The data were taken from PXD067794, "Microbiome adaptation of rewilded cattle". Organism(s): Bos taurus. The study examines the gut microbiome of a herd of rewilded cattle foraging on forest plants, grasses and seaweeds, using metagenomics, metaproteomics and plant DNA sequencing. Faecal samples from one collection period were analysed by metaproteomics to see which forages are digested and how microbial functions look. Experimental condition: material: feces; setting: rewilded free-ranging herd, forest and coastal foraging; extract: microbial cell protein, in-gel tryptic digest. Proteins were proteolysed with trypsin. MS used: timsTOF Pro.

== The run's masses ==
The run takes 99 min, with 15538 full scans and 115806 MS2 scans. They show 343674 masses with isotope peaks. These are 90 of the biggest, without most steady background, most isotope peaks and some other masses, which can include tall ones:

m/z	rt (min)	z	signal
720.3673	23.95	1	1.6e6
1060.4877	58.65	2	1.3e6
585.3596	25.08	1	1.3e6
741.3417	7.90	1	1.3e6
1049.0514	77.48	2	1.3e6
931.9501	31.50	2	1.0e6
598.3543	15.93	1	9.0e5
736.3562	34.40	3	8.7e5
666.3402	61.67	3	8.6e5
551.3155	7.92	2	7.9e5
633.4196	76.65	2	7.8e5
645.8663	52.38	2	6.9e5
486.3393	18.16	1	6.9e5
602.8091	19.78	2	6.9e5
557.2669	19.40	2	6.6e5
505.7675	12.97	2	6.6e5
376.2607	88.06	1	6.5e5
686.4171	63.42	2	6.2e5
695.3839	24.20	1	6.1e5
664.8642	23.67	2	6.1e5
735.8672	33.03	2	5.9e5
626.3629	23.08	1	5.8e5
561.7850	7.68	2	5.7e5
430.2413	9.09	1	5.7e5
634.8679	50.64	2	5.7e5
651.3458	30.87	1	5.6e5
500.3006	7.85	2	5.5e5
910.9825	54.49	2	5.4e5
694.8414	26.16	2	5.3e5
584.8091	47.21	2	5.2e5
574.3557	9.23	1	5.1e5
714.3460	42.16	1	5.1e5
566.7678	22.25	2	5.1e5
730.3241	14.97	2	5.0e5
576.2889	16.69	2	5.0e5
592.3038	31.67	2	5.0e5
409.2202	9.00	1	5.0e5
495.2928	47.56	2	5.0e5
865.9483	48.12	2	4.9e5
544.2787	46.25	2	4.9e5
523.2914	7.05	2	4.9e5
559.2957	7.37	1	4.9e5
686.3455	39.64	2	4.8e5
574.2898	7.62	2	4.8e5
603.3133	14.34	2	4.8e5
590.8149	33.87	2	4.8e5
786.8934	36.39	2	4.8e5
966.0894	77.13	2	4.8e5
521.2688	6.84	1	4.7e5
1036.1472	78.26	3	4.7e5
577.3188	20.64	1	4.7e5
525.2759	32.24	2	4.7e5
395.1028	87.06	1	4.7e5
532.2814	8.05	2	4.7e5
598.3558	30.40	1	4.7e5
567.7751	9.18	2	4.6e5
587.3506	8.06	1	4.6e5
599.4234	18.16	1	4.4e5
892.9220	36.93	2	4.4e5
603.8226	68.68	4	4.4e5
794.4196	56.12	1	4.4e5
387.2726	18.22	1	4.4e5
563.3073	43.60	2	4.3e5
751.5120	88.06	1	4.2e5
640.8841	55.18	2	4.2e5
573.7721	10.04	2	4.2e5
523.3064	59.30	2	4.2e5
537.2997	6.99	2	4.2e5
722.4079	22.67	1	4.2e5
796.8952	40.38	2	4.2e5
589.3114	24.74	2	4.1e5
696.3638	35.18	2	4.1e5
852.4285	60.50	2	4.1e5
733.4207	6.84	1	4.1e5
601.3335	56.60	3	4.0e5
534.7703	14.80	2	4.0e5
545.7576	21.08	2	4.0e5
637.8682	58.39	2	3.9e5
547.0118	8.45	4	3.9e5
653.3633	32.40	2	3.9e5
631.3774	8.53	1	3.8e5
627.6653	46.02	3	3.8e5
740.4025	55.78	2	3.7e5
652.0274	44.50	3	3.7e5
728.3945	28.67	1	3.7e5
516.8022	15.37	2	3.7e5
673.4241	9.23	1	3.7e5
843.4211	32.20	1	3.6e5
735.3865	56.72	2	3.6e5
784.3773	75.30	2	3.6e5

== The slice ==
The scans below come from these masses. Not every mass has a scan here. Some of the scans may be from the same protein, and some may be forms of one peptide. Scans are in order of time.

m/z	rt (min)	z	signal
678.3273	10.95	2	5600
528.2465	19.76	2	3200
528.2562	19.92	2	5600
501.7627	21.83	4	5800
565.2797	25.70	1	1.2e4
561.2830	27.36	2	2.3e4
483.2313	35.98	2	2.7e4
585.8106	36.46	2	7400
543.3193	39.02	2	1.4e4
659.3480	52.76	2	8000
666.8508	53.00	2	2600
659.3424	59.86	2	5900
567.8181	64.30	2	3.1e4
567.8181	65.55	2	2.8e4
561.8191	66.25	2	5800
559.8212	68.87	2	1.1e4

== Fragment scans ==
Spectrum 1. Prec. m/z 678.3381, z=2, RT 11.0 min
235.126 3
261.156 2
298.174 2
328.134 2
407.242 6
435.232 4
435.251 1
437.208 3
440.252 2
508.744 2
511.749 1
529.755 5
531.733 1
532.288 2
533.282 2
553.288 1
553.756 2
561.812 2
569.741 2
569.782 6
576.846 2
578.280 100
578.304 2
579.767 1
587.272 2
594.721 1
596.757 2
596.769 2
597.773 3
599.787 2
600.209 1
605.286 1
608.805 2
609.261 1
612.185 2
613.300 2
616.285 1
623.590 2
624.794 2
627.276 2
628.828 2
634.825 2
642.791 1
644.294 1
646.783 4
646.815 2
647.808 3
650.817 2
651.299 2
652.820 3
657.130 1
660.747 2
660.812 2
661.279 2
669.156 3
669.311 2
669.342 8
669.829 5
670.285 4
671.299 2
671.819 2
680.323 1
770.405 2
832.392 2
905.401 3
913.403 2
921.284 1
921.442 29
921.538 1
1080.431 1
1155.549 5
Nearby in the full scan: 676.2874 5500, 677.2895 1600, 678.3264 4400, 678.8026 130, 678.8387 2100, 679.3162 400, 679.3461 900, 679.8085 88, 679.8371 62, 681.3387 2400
Interpretation: SIPHPGYSQQNK
Match probability: 99%
Annotation:
- 261.156: y2
- 298.174: b3
- 407.242: a4
- 435.232: b4
- 529.755: y9++
- 532.288: b5
- 578.280: y10++
- 596.769: b11-NH3++
- 605.286: b11++
- 634.825: y11++
- 669.829: parent-NH3++
- 921.442: y8
- 1155.549: y10

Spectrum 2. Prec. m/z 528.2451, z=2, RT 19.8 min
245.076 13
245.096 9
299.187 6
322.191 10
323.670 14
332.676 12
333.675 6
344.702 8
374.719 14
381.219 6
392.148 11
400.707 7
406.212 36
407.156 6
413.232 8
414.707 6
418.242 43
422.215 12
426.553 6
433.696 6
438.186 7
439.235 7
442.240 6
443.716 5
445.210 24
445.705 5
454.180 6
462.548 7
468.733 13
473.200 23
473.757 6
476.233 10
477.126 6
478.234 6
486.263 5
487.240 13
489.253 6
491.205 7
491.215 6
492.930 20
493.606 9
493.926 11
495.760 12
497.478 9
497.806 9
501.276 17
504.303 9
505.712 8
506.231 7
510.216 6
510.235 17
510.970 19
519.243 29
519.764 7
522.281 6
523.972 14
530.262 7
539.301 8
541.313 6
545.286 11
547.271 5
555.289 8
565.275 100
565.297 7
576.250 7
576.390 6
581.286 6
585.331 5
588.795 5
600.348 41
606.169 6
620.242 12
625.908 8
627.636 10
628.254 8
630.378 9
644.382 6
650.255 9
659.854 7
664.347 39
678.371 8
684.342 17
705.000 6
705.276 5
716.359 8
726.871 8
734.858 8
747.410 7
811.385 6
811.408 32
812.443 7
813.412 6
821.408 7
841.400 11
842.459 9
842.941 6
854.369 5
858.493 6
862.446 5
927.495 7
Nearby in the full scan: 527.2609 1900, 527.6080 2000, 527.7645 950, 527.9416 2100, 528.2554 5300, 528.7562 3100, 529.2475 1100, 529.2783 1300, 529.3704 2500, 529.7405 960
Interpretation: EDFVM(ox)TAAR
Match probability: 98%
Annotation:
- 245.076: b2
- 323.670: y6-H2O++
- 332.676: y6++
- 392.148: b3
- 406.212: y7++
- 418.242: y4
- 473.200: b4-H2O
- 491.215: b4
- 501.276: y5-CH4SO
- 519.243: parent-H2O++
- 547.271: y5-H2O
- 565.275: y5
- 600.348: y6-CH4SO
- 620.242: b5-H2O
- 664.347: y6
- 811.408: y7
- 862.446: y8-CH4SO

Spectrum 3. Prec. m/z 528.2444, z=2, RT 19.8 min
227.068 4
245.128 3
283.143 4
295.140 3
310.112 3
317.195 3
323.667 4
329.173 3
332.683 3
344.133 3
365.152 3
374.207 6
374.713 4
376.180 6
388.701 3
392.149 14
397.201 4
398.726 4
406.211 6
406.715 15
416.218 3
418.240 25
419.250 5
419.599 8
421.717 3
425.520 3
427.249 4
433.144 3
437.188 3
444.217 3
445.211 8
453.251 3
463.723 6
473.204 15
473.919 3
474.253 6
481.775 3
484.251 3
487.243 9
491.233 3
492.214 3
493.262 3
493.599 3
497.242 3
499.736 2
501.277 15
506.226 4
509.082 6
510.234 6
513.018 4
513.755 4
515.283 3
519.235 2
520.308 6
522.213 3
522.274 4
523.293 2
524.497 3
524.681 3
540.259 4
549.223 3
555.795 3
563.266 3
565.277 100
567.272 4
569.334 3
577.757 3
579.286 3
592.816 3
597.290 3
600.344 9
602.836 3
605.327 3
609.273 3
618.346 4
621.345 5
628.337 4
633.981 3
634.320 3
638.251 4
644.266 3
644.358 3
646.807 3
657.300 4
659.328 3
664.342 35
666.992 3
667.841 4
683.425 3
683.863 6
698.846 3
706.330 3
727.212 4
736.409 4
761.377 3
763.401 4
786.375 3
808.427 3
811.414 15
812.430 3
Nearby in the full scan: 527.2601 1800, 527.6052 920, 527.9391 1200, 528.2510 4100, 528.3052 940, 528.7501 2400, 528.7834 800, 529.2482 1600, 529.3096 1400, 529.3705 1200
Same precursor as scan 2 and at about the same time. The peaks in common include that scan's b3, y4, y5, y6, y7 and y7++.
Interpretation: EDFVM(ox)TAAR
Match probability: 99%
Annotation:
- 227.068: b2-H2O
- 283.143: y5++
- 317.195: y3
- 323.667: y6-H2O++
- 392.149: b3
- 397.201: y7-H2O++
- 406.211: y7++
- 418.240: y4
- 463.723: y8++
- 473.204: b4-H2O
- 501.277: y5-CH4SO
- 519.235: parent-H2O++
- 565.277: y5
- 600.344: y6-CH4SO
- 638.251: b5
- 664.342: y6
- 811.414: y7

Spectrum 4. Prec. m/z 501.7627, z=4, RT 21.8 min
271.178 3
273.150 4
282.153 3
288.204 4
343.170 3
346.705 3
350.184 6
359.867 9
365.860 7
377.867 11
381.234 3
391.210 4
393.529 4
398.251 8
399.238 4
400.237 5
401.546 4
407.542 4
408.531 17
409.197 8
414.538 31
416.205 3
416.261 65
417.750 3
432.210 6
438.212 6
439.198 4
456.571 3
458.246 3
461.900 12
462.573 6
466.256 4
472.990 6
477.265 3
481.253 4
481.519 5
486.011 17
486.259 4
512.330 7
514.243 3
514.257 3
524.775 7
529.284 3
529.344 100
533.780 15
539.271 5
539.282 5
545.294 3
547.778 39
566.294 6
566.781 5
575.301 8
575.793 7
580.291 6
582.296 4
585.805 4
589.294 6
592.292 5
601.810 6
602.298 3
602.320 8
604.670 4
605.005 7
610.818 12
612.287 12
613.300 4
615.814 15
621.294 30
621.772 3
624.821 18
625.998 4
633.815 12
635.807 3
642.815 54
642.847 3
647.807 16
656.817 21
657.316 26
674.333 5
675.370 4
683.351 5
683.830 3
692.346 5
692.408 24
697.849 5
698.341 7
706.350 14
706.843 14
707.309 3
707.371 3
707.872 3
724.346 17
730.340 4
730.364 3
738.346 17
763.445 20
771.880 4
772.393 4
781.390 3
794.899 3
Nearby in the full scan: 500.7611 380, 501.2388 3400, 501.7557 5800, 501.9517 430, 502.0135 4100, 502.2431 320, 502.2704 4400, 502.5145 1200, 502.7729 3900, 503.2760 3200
Interpretation: EARPHSRPYM(ox)AYIQIR
Match probability: 99%
Annotation:
- 271.178: y2-NH3
- 288.204: y2
- 346.705: y5++
- 398.251: y3-H2O
- 399.238: y3-NH3
- 414.538: b10+++
- 416.261: y3
- 438.212: b11+++
- 529.344: y4
- 539.271: b9-NH3++
- 547.778: b9++
- 575.301: internal-PHSRP
- 585.805: y9++
- 612.287: b10-H2O++
- 621.294: b10++
- 647.807: b11-H2O++
- 656.817: b11++
- 657.316: b11++ isotope
- 675.370: y5-NH3
- 692.408: y5
- 707.371: y11++
- 707.872: y11++ isotope
- 738.346: b12++
- 763.445: y6
- 794.899: b13++

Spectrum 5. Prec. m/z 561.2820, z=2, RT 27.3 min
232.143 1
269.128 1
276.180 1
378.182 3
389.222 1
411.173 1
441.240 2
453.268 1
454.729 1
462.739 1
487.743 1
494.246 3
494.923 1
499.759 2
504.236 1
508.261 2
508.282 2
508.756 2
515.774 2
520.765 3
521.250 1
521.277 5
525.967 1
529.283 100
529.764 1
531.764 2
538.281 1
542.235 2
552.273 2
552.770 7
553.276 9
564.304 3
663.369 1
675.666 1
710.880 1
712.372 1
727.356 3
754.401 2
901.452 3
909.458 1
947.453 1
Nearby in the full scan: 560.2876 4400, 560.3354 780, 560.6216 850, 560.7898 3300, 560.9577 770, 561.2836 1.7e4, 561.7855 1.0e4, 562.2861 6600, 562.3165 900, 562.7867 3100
Interpretation: RFM(ox)LYYGR
Match probability: 90%
Annotation:
- 232.143: y2
- 276.180: a2
- 378.182: y3-NH3
- 529.283: parent-CH4SO++
- 552.273: parent-H2O++
- 552.770: parent-NH3++
- 553.276: parent-NH3++ isotope
- 564.304: b4
- 727.356: b5
- 901.452: y7-CH4SO
- 947.453: b7

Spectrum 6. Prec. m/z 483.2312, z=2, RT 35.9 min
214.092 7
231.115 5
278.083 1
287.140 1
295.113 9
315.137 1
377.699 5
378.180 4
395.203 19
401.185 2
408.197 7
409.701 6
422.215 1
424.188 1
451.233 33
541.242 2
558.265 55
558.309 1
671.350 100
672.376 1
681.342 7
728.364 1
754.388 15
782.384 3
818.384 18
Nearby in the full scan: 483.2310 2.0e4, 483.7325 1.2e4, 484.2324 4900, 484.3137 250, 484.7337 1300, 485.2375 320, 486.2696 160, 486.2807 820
Interpretation: FM(ox)LYYGR
Match probability: 99%
Annotation:
- 295.113: b2
- 377.699: y6-CH4SO++
- 378.180: y3-NH3
- 395.203: y3
- 401.185: y6-NH3++
- 408.197: b3
- 409.701: y6++
- 424.188: internal-M(ox)LY
- 451.233: parent-CH4SO++
- 541.242: y4-NH3
- 558.265: y4
- 671.350: y5
- 754.388: y6-CH4SO
- 818.384: y6

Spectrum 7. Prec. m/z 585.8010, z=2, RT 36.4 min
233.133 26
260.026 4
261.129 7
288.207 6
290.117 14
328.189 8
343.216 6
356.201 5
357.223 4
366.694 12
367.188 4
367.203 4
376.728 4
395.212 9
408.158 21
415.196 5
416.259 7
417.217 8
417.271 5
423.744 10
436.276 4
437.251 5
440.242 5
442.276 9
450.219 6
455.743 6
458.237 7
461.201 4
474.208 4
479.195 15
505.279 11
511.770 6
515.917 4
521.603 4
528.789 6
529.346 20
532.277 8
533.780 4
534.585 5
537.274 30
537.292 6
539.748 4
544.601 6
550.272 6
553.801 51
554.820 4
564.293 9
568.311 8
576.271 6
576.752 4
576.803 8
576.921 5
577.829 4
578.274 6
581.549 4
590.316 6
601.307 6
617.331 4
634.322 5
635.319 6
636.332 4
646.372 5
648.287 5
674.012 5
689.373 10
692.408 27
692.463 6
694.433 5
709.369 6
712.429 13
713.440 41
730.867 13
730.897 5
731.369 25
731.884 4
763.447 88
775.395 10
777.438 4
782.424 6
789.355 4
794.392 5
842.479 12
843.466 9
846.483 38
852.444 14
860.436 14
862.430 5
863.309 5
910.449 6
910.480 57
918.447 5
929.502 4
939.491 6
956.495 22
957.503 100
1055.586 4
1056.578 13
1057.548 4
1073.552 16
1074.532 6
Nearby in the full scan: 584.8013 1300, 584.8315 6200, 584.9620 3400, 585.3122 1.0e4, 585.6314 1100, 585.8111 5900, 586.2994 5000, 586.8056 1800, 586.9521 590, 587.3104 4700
Compared with scan 4, the neutral mass is about 833.43 Da lighter. The peaks in common include scan 4's y3, y4, y5 and y6.
Interpretation: PYM(ox)AYIQIR
Match probability: 99%
Annotation:
- 408.158: b3
- 415.196: b4-CH4SO
- 416.259: y3
- 423.744: y7-CH4SO++
- 455.743: y7++
- 479.195: b4
- 505.279: y8-CH4SO++
- 529.346: y4
- 537.274: y8++
- 553.801: parent-CH4SO++
- 576.803: parent-H2O++
- 692.408: y5
- 763.447: y6
- 846.483: y7-CH4SO
- 910.480: y7
- 1073.552: y8

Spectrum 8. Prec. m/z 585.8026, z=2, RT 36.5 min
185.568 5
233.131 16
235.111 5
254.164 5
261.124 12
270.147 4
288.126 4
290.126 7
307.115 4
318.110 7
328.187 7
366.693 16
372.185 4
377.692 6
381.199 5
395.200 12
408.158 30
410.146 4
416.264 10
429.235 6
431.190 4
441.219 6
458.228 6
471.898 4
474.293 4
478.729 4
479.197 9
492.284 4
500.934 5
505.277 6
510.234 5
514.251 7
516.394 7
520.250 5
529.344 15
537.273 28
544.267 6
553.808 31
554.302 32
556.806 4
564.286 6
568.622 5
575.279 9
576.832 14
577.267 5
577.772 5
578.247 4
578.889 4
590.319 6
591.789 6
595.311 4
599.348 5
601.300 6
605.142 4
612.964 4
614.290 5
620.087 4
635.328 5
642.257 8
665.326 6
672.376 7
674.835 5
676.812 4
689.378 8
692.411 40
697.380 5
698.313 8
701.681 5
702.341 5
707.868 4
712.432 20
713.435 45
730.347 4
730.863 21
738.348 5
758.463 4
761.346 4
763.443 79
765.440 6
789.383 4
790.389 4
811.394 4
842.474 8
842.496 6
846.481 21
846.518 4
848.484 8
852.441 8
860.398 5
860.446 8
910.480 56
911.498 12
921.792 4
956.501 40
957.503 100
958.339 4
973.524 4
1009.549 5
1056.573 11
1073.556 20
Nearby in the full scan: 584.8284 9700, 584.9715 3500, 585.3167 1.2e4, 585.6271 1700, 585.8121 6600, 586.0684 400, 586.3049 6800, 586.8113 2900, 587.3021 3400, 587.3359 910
Same precursor as scan 7 and at about the same time. The peaks in common include scan 7's b4, y3, y4, y5, y6, y7, y8 and y8++.
Interpretation: PYM(ox)AYIQIR
Match probability: 99%
Annotation:
- 233.131: a2
- 261.124: b2
- 408.158: b3
- 416.264: y3
- 479.197: b4
- 505.277: y8-CH4SO++
- 529.344: y4
- 537.273: y8++
- 642.257: b5
- 692.411: y5
- 763.443: y6
- 846.481: y7-CH4SO
- 910.480: y7
- 1009.549: y8-CH4SO
- 1073.556: y8

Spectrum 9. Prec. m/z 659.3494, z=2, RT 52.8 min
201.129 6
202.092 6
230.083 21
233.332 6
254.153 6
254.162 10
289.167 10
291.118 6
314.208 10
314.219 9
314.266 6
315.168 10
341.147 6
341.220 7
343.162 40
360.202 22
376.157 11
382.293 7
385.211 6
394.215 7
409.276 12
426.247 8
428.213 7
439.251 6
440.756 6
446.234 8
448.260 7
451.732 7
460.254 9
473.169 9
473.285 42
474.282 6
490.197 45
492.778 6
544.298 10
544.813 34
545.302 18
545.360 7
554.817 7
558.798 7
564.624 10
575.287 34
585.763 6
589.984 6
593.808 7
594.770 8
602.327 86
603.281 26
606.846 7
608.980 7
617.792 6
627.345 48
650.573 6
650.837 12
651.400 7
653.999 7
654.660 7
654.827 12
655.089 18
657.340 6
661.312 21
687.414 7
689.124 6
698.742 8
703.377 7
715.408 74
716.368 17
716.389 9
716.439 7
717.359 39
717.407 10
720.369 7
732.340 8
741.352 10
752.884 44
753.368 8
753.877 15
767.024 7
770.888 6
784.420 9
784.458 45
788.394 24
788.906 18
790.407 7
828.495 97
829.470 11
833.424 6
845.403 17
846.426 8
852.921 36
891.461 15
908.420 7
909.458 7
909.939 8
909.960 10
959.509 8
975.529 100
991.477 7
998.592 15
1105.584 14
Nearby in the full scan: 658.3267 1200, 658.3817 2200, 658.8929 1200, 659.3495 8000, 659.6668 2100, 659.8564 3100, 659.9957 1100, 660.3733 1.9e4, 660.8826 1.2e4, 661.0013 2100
Interpretation: NDIM(ox)LLQ(deam)LANR
Match probability: 99%
Annotation:
- 289.167: y2
- 315.168: a3
- 343.162: b3
- 360.202: y3
- 376.157: internal-DIM(ox)
- 428.213: internal-Q(deam)LAN
- 473.169: b4-NH3
- 473.285: y4
- 490.197: b4
- 544.813: y9++
- 575.287: a5
- 593.808: y10-NH3++
- 602.327: y5
- 603.281: b5
- 627.345: parent-CH4SO++
- 650.837: parent-NH3++
- 715.408: y6
- 716.368: b6
- 828.495: y7
- 845.403: b7
- 975.529: y8

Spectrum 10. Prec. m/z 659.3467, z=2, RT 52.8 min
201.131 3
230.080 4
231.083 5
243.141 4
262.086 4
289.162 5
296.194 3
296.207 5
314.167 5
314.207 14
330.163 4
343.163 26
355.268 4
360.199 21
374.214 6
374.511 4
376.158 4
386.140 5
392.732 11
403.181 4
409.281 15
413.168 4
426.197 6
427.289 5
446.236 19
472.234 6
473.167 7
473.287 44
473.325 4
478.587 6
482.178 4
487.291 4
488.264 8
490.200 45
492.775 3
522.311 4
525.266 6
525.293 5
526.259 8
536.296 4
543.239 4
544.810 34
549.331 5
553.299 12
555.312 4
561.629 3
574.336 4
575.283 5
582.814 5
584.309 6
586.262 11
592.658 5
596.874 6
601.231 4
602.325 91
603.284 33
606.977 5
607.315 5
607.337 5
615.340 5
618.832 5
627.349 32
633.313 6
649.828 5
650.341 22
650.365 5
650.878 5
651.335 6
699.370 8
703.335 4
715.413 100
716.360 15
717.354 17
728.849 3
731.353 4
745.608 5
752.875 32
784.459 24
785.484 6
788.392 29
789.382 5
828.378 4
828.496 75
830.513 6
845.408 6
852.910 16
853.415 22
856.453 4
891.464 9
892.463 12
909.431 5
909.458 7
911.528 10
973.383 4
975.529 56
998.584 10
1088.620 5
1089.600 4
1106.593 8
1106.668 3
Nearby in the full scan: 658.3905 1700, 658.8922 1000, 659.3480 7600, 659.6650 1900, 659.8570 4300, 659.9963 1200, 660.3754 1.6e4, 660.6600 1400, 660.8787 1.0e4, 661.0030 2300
Same precursor as scan 9 and at about the same time. Recurring here: that scan's y2, y3, y4, y5, y6, y7, y8 and y9++.
Interpretation: NDIM(ox)LLQ(deam)LANR
Match probability: 99%
Annotation:
- 230.080: b2
- 289.162: y2
- 343.163: b3
- 360.199: y3
- 374.214: internal-IM(ox)L
- 426.197: b4-CH4SO
- 473.167: b4-NH3
- 473.287: y4
- 488.264: y8++
- 490.200: b4
- 536.296: y9-NH3++
- 544.810: y9++
- 575.283: a5
- 586.262: b5-NH3
- 602.325: y5
- 603.284: b5
- 627.349: parent-CH4SO++
- 650.341: parent-H2O++
- 715.413: y6
- 716.360: b6
- 828.378: b7-NH3
- 828.496: y7
- 845.408: b7
- 911.528: y8-CH4SO
- 975.529: y8
- 1088.620: y9

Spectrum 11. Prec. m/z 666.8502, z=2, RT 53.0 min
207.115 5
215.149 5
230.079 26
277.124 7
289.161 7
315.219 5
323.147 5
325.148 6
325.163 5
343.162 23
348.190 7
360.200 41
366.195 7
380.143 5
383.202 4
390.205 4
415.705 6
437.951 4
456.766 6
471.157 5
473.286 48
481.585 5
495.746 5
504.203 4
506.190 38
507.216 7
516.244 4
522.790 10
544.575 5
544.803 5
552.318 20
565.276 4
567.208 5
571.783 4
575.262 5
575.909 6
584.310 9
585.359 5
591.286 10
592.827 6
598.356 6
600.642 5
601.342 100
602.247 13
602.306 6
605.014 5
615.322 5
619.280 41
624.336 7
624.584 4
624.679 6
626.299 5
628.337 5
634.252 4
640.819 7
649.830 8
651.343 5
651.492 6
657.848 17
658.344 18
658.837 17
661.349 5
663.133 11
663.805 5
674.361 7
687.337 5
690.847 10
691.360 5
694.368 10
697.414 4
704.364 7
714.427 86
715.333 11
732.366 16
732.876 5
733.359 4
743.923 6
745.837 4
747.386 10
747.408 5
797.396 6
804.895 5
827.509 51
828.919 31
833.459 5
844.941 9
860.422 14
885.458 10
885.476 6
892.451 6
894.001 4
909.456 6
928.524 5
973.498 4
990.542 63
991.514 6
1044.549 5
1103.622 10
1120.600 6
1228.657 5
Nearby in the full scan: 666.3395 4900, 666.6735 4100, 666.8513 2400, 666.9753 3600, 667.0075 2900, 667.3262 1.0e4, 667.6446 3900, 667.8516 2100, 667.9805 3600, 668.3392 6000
Compared with scan 9, this peptide measures about 15.00 Da heavier. Recurring here: that scan's b3, y2, y3 and y4. Shifted by that mass, divided by the ion's charge: scan 9's b7 to 860.422, y8 to 990.542, y9++ to 552.318.
Interpretation: NDIM(diox)LLQLANR
Match probability: 90%
Annotation:
- 230.079: b2
- 277.124: internal-IM(diox)
- 289.161: y2
- 325.148: b3-H2O
- 343.162: b3
- 360.200: y3
- 390.205: internal-IM(diox)L
- 473.286: y4
- 506.190: b4
- 552.318: y9++
- 584.310: y5-NH3
- 591.286: a5
- 601.342: y5
- 602.247: b5-NH3
- 619.280: b5
- 657.848: parent-H2O++
- 658.344: parent-NH3++
- 704.364: a6
- 714.427: y6
- 715.333: b6-NH3
- 732.366: b6
- 827.509: y7
- 860.422: b7
- 973.498: b8
- 990.542: y8
- 1044.549: b9
- 1103.622: y9

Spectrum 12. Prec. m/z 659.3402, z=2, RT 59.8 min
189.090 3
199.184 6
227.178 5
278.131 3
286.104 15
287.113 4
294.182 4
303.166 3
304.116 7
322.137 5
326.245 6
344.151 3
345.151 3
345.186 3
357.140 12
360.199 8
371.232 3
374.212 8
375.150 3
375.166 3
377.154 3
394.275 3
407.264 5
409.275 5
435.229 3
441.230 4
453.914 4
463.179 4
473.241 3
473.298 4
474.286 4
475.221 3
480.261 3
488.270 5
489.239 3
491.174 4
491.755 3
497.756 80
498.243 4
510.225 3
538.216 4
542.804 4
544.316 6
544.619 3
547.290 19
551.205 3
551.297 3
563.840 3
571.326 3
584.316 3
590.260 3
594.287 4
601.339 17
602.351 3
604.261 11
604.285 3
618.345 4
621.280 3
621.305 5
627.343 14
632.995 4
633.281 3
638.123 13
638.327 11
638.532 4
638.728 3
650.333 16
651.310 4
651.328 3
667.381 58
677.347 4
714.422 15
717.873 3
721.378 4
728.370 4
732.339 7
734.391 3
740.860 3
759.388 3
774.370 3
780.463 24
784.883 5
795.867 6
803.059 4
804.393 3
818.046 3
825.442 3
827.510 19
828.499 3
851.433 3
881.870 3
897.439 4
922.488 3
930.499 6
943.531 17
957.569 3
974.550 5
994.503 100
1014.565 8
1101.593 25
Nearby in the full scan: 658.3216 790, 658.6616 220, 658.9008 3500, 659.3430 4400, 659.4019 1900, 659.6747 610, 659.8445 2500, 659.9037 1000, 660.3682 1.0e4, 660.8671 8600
Against scan 11, the neutral mass is about 15.02 Da lighter. Shared peaks include that scan's y3, y5, y6 and y7. Moved by the same mass: that scan's b4 to 491.174, b5 to 604.261.
Interpretation: N(deam)DIM(ox)LLQLANR
Match probability: 50%
Annotation:
- 344.151: b3
- 360.199: y3
- 491.174: b4
- 544.316: y9++
- 584.316: y5-NH3
- 601.339: y5
- 604.261: b5
- 627.343: parent-CH4SO++
- 650.333: parent-H2O++
- 714.422: y6
- 827.510: y7
- 974.550: y8

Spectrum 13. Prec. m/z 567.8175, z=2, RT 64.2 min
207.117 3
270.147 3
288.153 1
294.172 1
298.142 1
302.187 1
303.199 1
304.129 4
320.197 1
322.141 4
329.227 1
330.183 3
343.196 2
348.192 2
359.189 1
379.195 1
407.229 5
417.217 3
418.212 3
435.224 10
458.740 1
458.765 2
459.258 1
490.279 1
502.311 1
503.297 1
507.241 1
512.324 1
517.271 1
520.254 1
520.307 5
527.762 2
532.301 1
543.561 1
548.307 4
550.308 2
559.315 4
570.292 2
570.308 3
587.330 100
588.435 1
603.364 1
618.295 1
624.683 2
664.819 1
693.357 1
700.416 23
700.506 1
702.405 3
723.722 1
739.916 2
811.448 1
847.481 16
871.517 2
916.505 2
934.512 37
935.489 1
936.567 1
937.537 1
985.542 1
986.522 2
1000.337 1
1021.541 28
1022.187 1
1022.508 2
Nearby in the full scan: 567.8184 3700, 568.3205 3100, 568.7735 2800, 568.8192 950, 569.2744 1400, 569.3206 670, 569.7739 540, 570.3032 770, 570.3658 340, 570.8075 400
Interpretation: ISSFLPW(ox)IR
Match probability: 70%
Annotation:
- 270.147: b3-H2O
- 288.153: b3
- 294.172: y4++
- 304.129: internal-SSF-H2O
- 322.141: internal-SSF
- 330.183: internal-SFL-H2O
- 348.192: internal-SFL
- 407.229: a4
- 417.217: b4-H2O
- 435.224: b4
- 490.279: y3
- 548.307: b5
- 570.308: y4-NH3
- 587.330: y4
- 700.416: y5
- 847.481: y6
- 916.505: y7-H2O
- 934.512: y7
- 1021.541: y8

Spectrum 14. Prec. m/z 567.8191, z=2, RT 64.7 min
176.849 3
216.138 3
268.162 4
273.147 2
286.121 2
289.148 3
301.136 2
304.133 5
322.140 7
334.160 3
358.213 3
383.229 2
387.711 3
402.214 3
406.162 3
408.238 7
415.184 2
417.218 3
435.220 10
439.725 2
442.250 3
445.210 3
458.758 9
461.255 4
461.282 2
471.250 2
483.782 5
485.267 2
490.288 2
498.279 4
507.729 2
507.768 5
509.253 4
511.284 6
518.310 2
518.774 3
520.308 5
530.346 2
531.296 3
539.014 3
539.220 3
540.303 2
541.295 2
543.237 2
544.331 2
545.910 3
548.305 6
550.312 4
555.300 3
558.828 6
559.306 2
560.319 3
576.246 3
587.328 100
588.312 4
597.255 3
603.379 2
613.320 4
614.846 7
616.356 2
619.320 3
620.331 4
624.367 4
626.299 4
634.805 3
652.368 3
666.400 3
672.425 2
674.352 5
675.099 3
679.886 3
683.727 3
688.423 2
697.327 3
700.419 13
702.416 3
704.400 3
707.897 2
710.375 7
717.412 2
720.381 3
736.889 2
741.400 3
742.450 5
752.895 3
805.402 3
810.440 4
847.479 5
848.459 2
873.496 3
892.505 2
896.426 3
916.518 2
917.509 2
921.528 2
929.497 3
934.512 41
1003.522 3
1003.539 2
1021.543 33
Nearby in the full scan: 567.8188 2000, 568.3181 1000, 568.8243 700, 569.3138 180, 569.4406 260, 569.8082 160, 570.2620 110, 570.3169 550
Interpretation: ISSFLPW(ox)IR
Match probability: 70%
Alternative assignments: ISSFLP(ox)WIR - 5%
The site of the modification is ambiguous.
Annotation (first sequence):
- 322.140: internal-SSF
- 358.213: internal-FLP
- 417.218: b4-H2O
- 435.220: b4
- 458.758: y7-H2O++
- 520.308: a5
- 548.305: b5
- 559.306: parent-NH3++
- 587.328: y4
- 700.419: y5
- 847.479: y6
- 934.512: y7
- 1003.539: y8-H2O
- 1021.543: y8

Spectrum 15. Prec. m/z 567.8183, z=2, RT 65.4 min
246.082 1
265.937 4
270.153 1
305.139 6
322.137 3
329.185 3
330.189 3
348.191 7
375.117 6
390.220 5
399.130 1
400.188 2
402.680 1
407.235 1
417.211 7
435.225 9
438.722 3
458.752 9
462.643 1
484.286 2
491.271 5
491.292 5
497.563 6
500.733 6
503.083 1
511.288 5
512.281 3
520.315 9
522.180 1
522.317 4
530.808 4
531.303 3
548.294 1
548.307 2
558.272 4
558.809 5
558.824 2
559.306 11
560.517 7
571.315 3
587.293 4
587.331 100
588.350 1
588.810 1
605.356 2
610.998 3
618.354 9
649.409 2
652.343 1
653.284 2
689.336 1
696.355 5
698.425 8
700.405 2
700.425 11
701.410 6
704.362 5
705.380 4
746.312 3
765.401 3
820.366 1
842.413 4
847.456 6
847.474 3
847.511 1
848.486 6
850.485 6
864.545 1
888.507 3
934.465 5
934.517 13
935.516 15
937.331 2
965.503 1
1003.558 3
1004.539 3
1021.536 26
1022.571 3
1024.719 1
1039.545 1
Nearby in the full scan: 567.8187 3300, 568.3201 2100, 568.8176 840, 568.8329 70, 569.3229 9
Interpretation: ISSFLPW(ox)IR
Match probability: 65%
Alternative assignments: ISSFLP(ox)WIR - 5%
The site of the modification is ambiguous.
Annotation (first sequence):
- 322.137: internal-SSF
- 348.191: internal-SFL
- 417.211: b4-H2O
- 435.225: b4
- 458.752: y7-H2O++
- 520.315: a5
- 548.307: b5
- 558.809: parent-H2O++
- 559.306: parent-NH3++
- 587.331: y4
- 700.405: y5
- 847.474: y6
- 934.517: y7
- 935.516: y7 isotope
- 1004.539: y8-NH3
- 1021.536: y8

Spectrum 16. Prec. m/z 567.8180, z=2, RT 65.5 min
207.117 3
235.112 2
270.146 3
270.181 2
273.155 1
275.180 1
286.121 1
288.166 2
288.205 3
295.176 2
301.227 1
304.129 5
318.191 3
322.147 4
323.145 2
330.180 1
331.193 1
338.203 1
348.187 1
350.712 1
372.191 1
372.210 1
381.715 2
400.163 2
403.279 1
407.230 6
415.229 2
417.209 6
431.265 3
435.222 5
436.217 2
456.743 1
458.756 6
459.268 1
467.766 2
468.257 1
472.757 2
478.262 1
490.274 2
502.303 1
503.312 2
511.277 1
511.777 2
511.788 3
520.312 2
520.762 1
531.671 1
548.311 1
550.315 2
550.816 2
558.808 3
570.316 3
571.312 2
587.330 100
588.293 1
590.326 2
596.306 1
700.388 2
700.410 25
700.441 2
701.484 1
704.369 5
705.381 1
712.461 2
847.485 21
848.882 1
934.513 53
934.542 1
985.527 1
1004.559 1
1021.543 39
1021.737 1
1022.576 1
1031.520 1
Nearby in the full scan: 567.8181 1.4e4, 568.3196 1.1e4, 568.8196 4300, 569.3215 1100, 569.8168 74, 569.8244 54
Interpretation: ISSFLPW(ox)IR
Match probability: 75%
Annotation:
- 270.146: b3-H2O
- 288.205: y2
- 350.712: y5++
- 407.230: a4
- 417.209: b4-H2O
- 435.222: b4
- 458.756: y7-H2O++
- 467.766: y7++
- 490.274: y3
- 511.277: y8++
- 520.312: a5
- 548.311: b5
- 558.808: parent-H2O++
- 587.330: y4
- 700.410: y5
- 847.485: y6
- 934.513: y7
- 1021.543: y8

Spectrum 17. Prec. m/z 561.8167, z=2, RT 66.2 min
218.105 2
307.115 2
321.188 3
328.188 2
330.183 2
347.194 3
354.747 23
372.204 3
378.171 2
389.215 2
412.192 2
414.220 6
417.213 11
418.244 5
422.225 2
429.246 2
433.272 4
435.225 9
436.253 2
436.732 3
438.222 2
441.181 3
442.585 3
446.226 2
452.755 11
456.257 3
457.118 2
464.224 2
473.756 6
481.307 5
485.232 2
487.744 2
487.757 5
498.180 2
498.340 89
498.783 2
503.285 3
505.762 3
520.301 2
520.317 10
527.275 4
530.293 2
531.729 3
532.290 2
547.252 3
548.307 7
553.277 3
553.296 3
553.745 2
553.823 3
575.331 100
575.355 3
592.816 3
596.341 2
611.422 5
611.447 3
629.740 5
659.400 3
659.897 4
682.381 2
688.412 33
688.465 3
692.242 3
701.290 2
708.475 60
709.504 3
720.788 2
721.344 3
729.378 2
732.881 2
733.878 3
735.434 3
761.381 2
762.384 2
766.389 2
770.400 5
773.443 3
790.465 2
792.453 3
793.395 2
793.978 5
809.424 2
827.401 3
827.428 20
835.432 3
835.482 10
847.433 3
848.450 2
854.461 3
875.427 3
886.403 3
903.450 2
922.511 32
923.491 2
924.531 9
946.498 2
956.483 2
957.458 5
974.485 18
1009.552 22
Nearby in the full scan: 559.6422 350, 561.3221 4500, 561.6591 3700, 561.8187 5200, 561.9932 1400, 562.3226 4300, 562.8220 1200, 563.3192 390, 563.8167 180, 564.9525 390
Interpretation: ISSFLPW(kyn)IR
Match probability: 85%
Annotation:
- 417.213: b4-H2O
- 418.244: y6++
- 435.225: b4
- 452.755: y7-H2O++
- 530.293: b5-H2O
- 548.307: b5
- 575.331: y4
- 688.412: y5
- 835.432: b7
- 835.482: y6
- 922.511: y7
- 1009.552: y8

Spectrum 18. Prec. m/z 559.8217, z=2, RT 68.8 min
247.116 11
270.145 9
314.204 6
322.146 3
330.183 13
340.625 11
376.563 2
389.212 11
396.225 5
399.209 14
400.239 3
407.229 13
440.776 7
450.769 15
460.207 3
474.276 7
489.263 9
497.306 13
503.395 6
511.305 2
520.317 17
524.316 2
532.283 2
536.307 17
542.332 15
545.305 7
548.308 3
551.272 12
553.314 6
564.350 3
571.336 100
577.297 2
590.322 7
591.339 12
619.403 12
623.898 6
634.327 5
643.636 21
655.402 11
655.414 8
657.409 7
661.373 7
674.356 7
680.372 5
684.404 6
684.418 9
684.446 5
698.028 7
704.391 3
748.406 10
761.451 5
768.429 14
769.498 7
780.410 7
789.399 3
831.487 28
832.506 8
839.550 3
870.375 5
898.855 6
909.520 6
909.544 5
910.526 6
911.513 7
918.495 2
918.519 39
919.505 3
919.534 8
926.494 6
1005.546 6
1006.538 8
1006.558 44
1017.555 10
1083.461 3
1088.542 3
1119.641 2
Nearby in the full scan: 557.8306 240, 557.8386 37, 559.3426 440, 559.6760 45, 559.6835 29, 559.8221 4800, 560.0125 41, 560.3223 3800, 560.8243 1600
Against scan 17, the neutral mass is about 3.99 Da lighter. Recurring here: that scan's b5. Shifted by that mass: that scan's y4 to 571.336, y5 to 684.418, y6 to 831.487, y7 to 918.519, y8 to 1005.546.
Interpretation: ISSFLPWIR
Match probability: 99%
Annotation:
- 270.145: b3-H2O
- 474.276: y3
- 548.308: b5
- 571.336: y4
- 684.418: y5
- 831.487: y6
- 918.519: y7
- 1005.546: y8

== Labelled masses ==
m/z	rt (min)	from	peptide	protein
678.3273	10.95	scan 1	SIPHPGYSQQNK	Peptidase S1 domain-containing protein (A0AAA9TPH0)
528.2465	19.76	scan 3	EDFVM(ox)TAAR	a variant or close relative of Peptidase S1 domain-containing protein (A0AAA9TPH0)
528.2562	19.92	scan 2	EDFVM(ox)TAAR	a variant or close relative of Peptidase S1 domain-containing protein (A0AAA9TPH0)
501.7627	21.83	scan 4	EARPHSRPYM(ox)AYIQIR	Peptidase S1 domain-containing protein (A0AAA9TPH0)
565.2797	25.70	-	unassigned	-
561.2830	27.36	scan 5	RFM(ox)LYYGR	Peptidase S1 domain-containing protein (A0AAA9TPH0)
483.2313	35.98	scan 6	FM(ox)LYYGR	Peptidase S1 domain-containing protein (A0AAA9TPH0)
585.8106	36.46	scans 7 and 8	PYM(ox)AYIQIR	Peptidase S1 domain-containing protein (A0AAA9TPH0)
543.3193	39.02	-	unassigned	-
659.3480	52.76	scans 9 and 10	NDIM(ox)LLQ(deam)LANR	Peptidase S1 domain-containing protein (A0AAA9TPH0)
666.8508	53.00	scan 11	NDIM(diox)LLQLANR	Peptidase S1 domain-containing protein (A0AAA9TPH0)
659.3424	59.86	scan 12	N(deam)DIM(ox)LLQLANR (uncertain)	Peptidase S1 domain-containing protein (A0AAA9TPH0), if the peptide is right
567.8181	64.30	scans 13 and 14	ISSFLPW(ox)IR (uncertain)	Peptidase S1 domain-containing protein (A0AAA9TPH0), if the peptide is right
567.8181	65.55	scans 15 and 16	ISSFLPW(ox)IR (uncertain)	Peptidase S1 domain-containing protein (A0AAA9TPH0), if the peptide is right
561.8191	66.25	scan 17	ISSFLPW(kyn)IR	Peptidase S1 domain-containing protein (A0AAA9TPH0)
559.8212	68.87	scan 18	ISSFLPWIR	Peptidase S1 domain-containing protein (A0AAA9TPH0)

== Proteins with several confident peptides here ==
- Scans 1, 2, 3, 4, 5, 6, 7, 8, 9, 10, 11, 17 and 18: 8 peptides of Peptidase S1 domain-containing protein (LOC505658, A0AAA9TPH0) or of its close relatives. Scans 12, 13, 14, 15 and 16 may belong here too.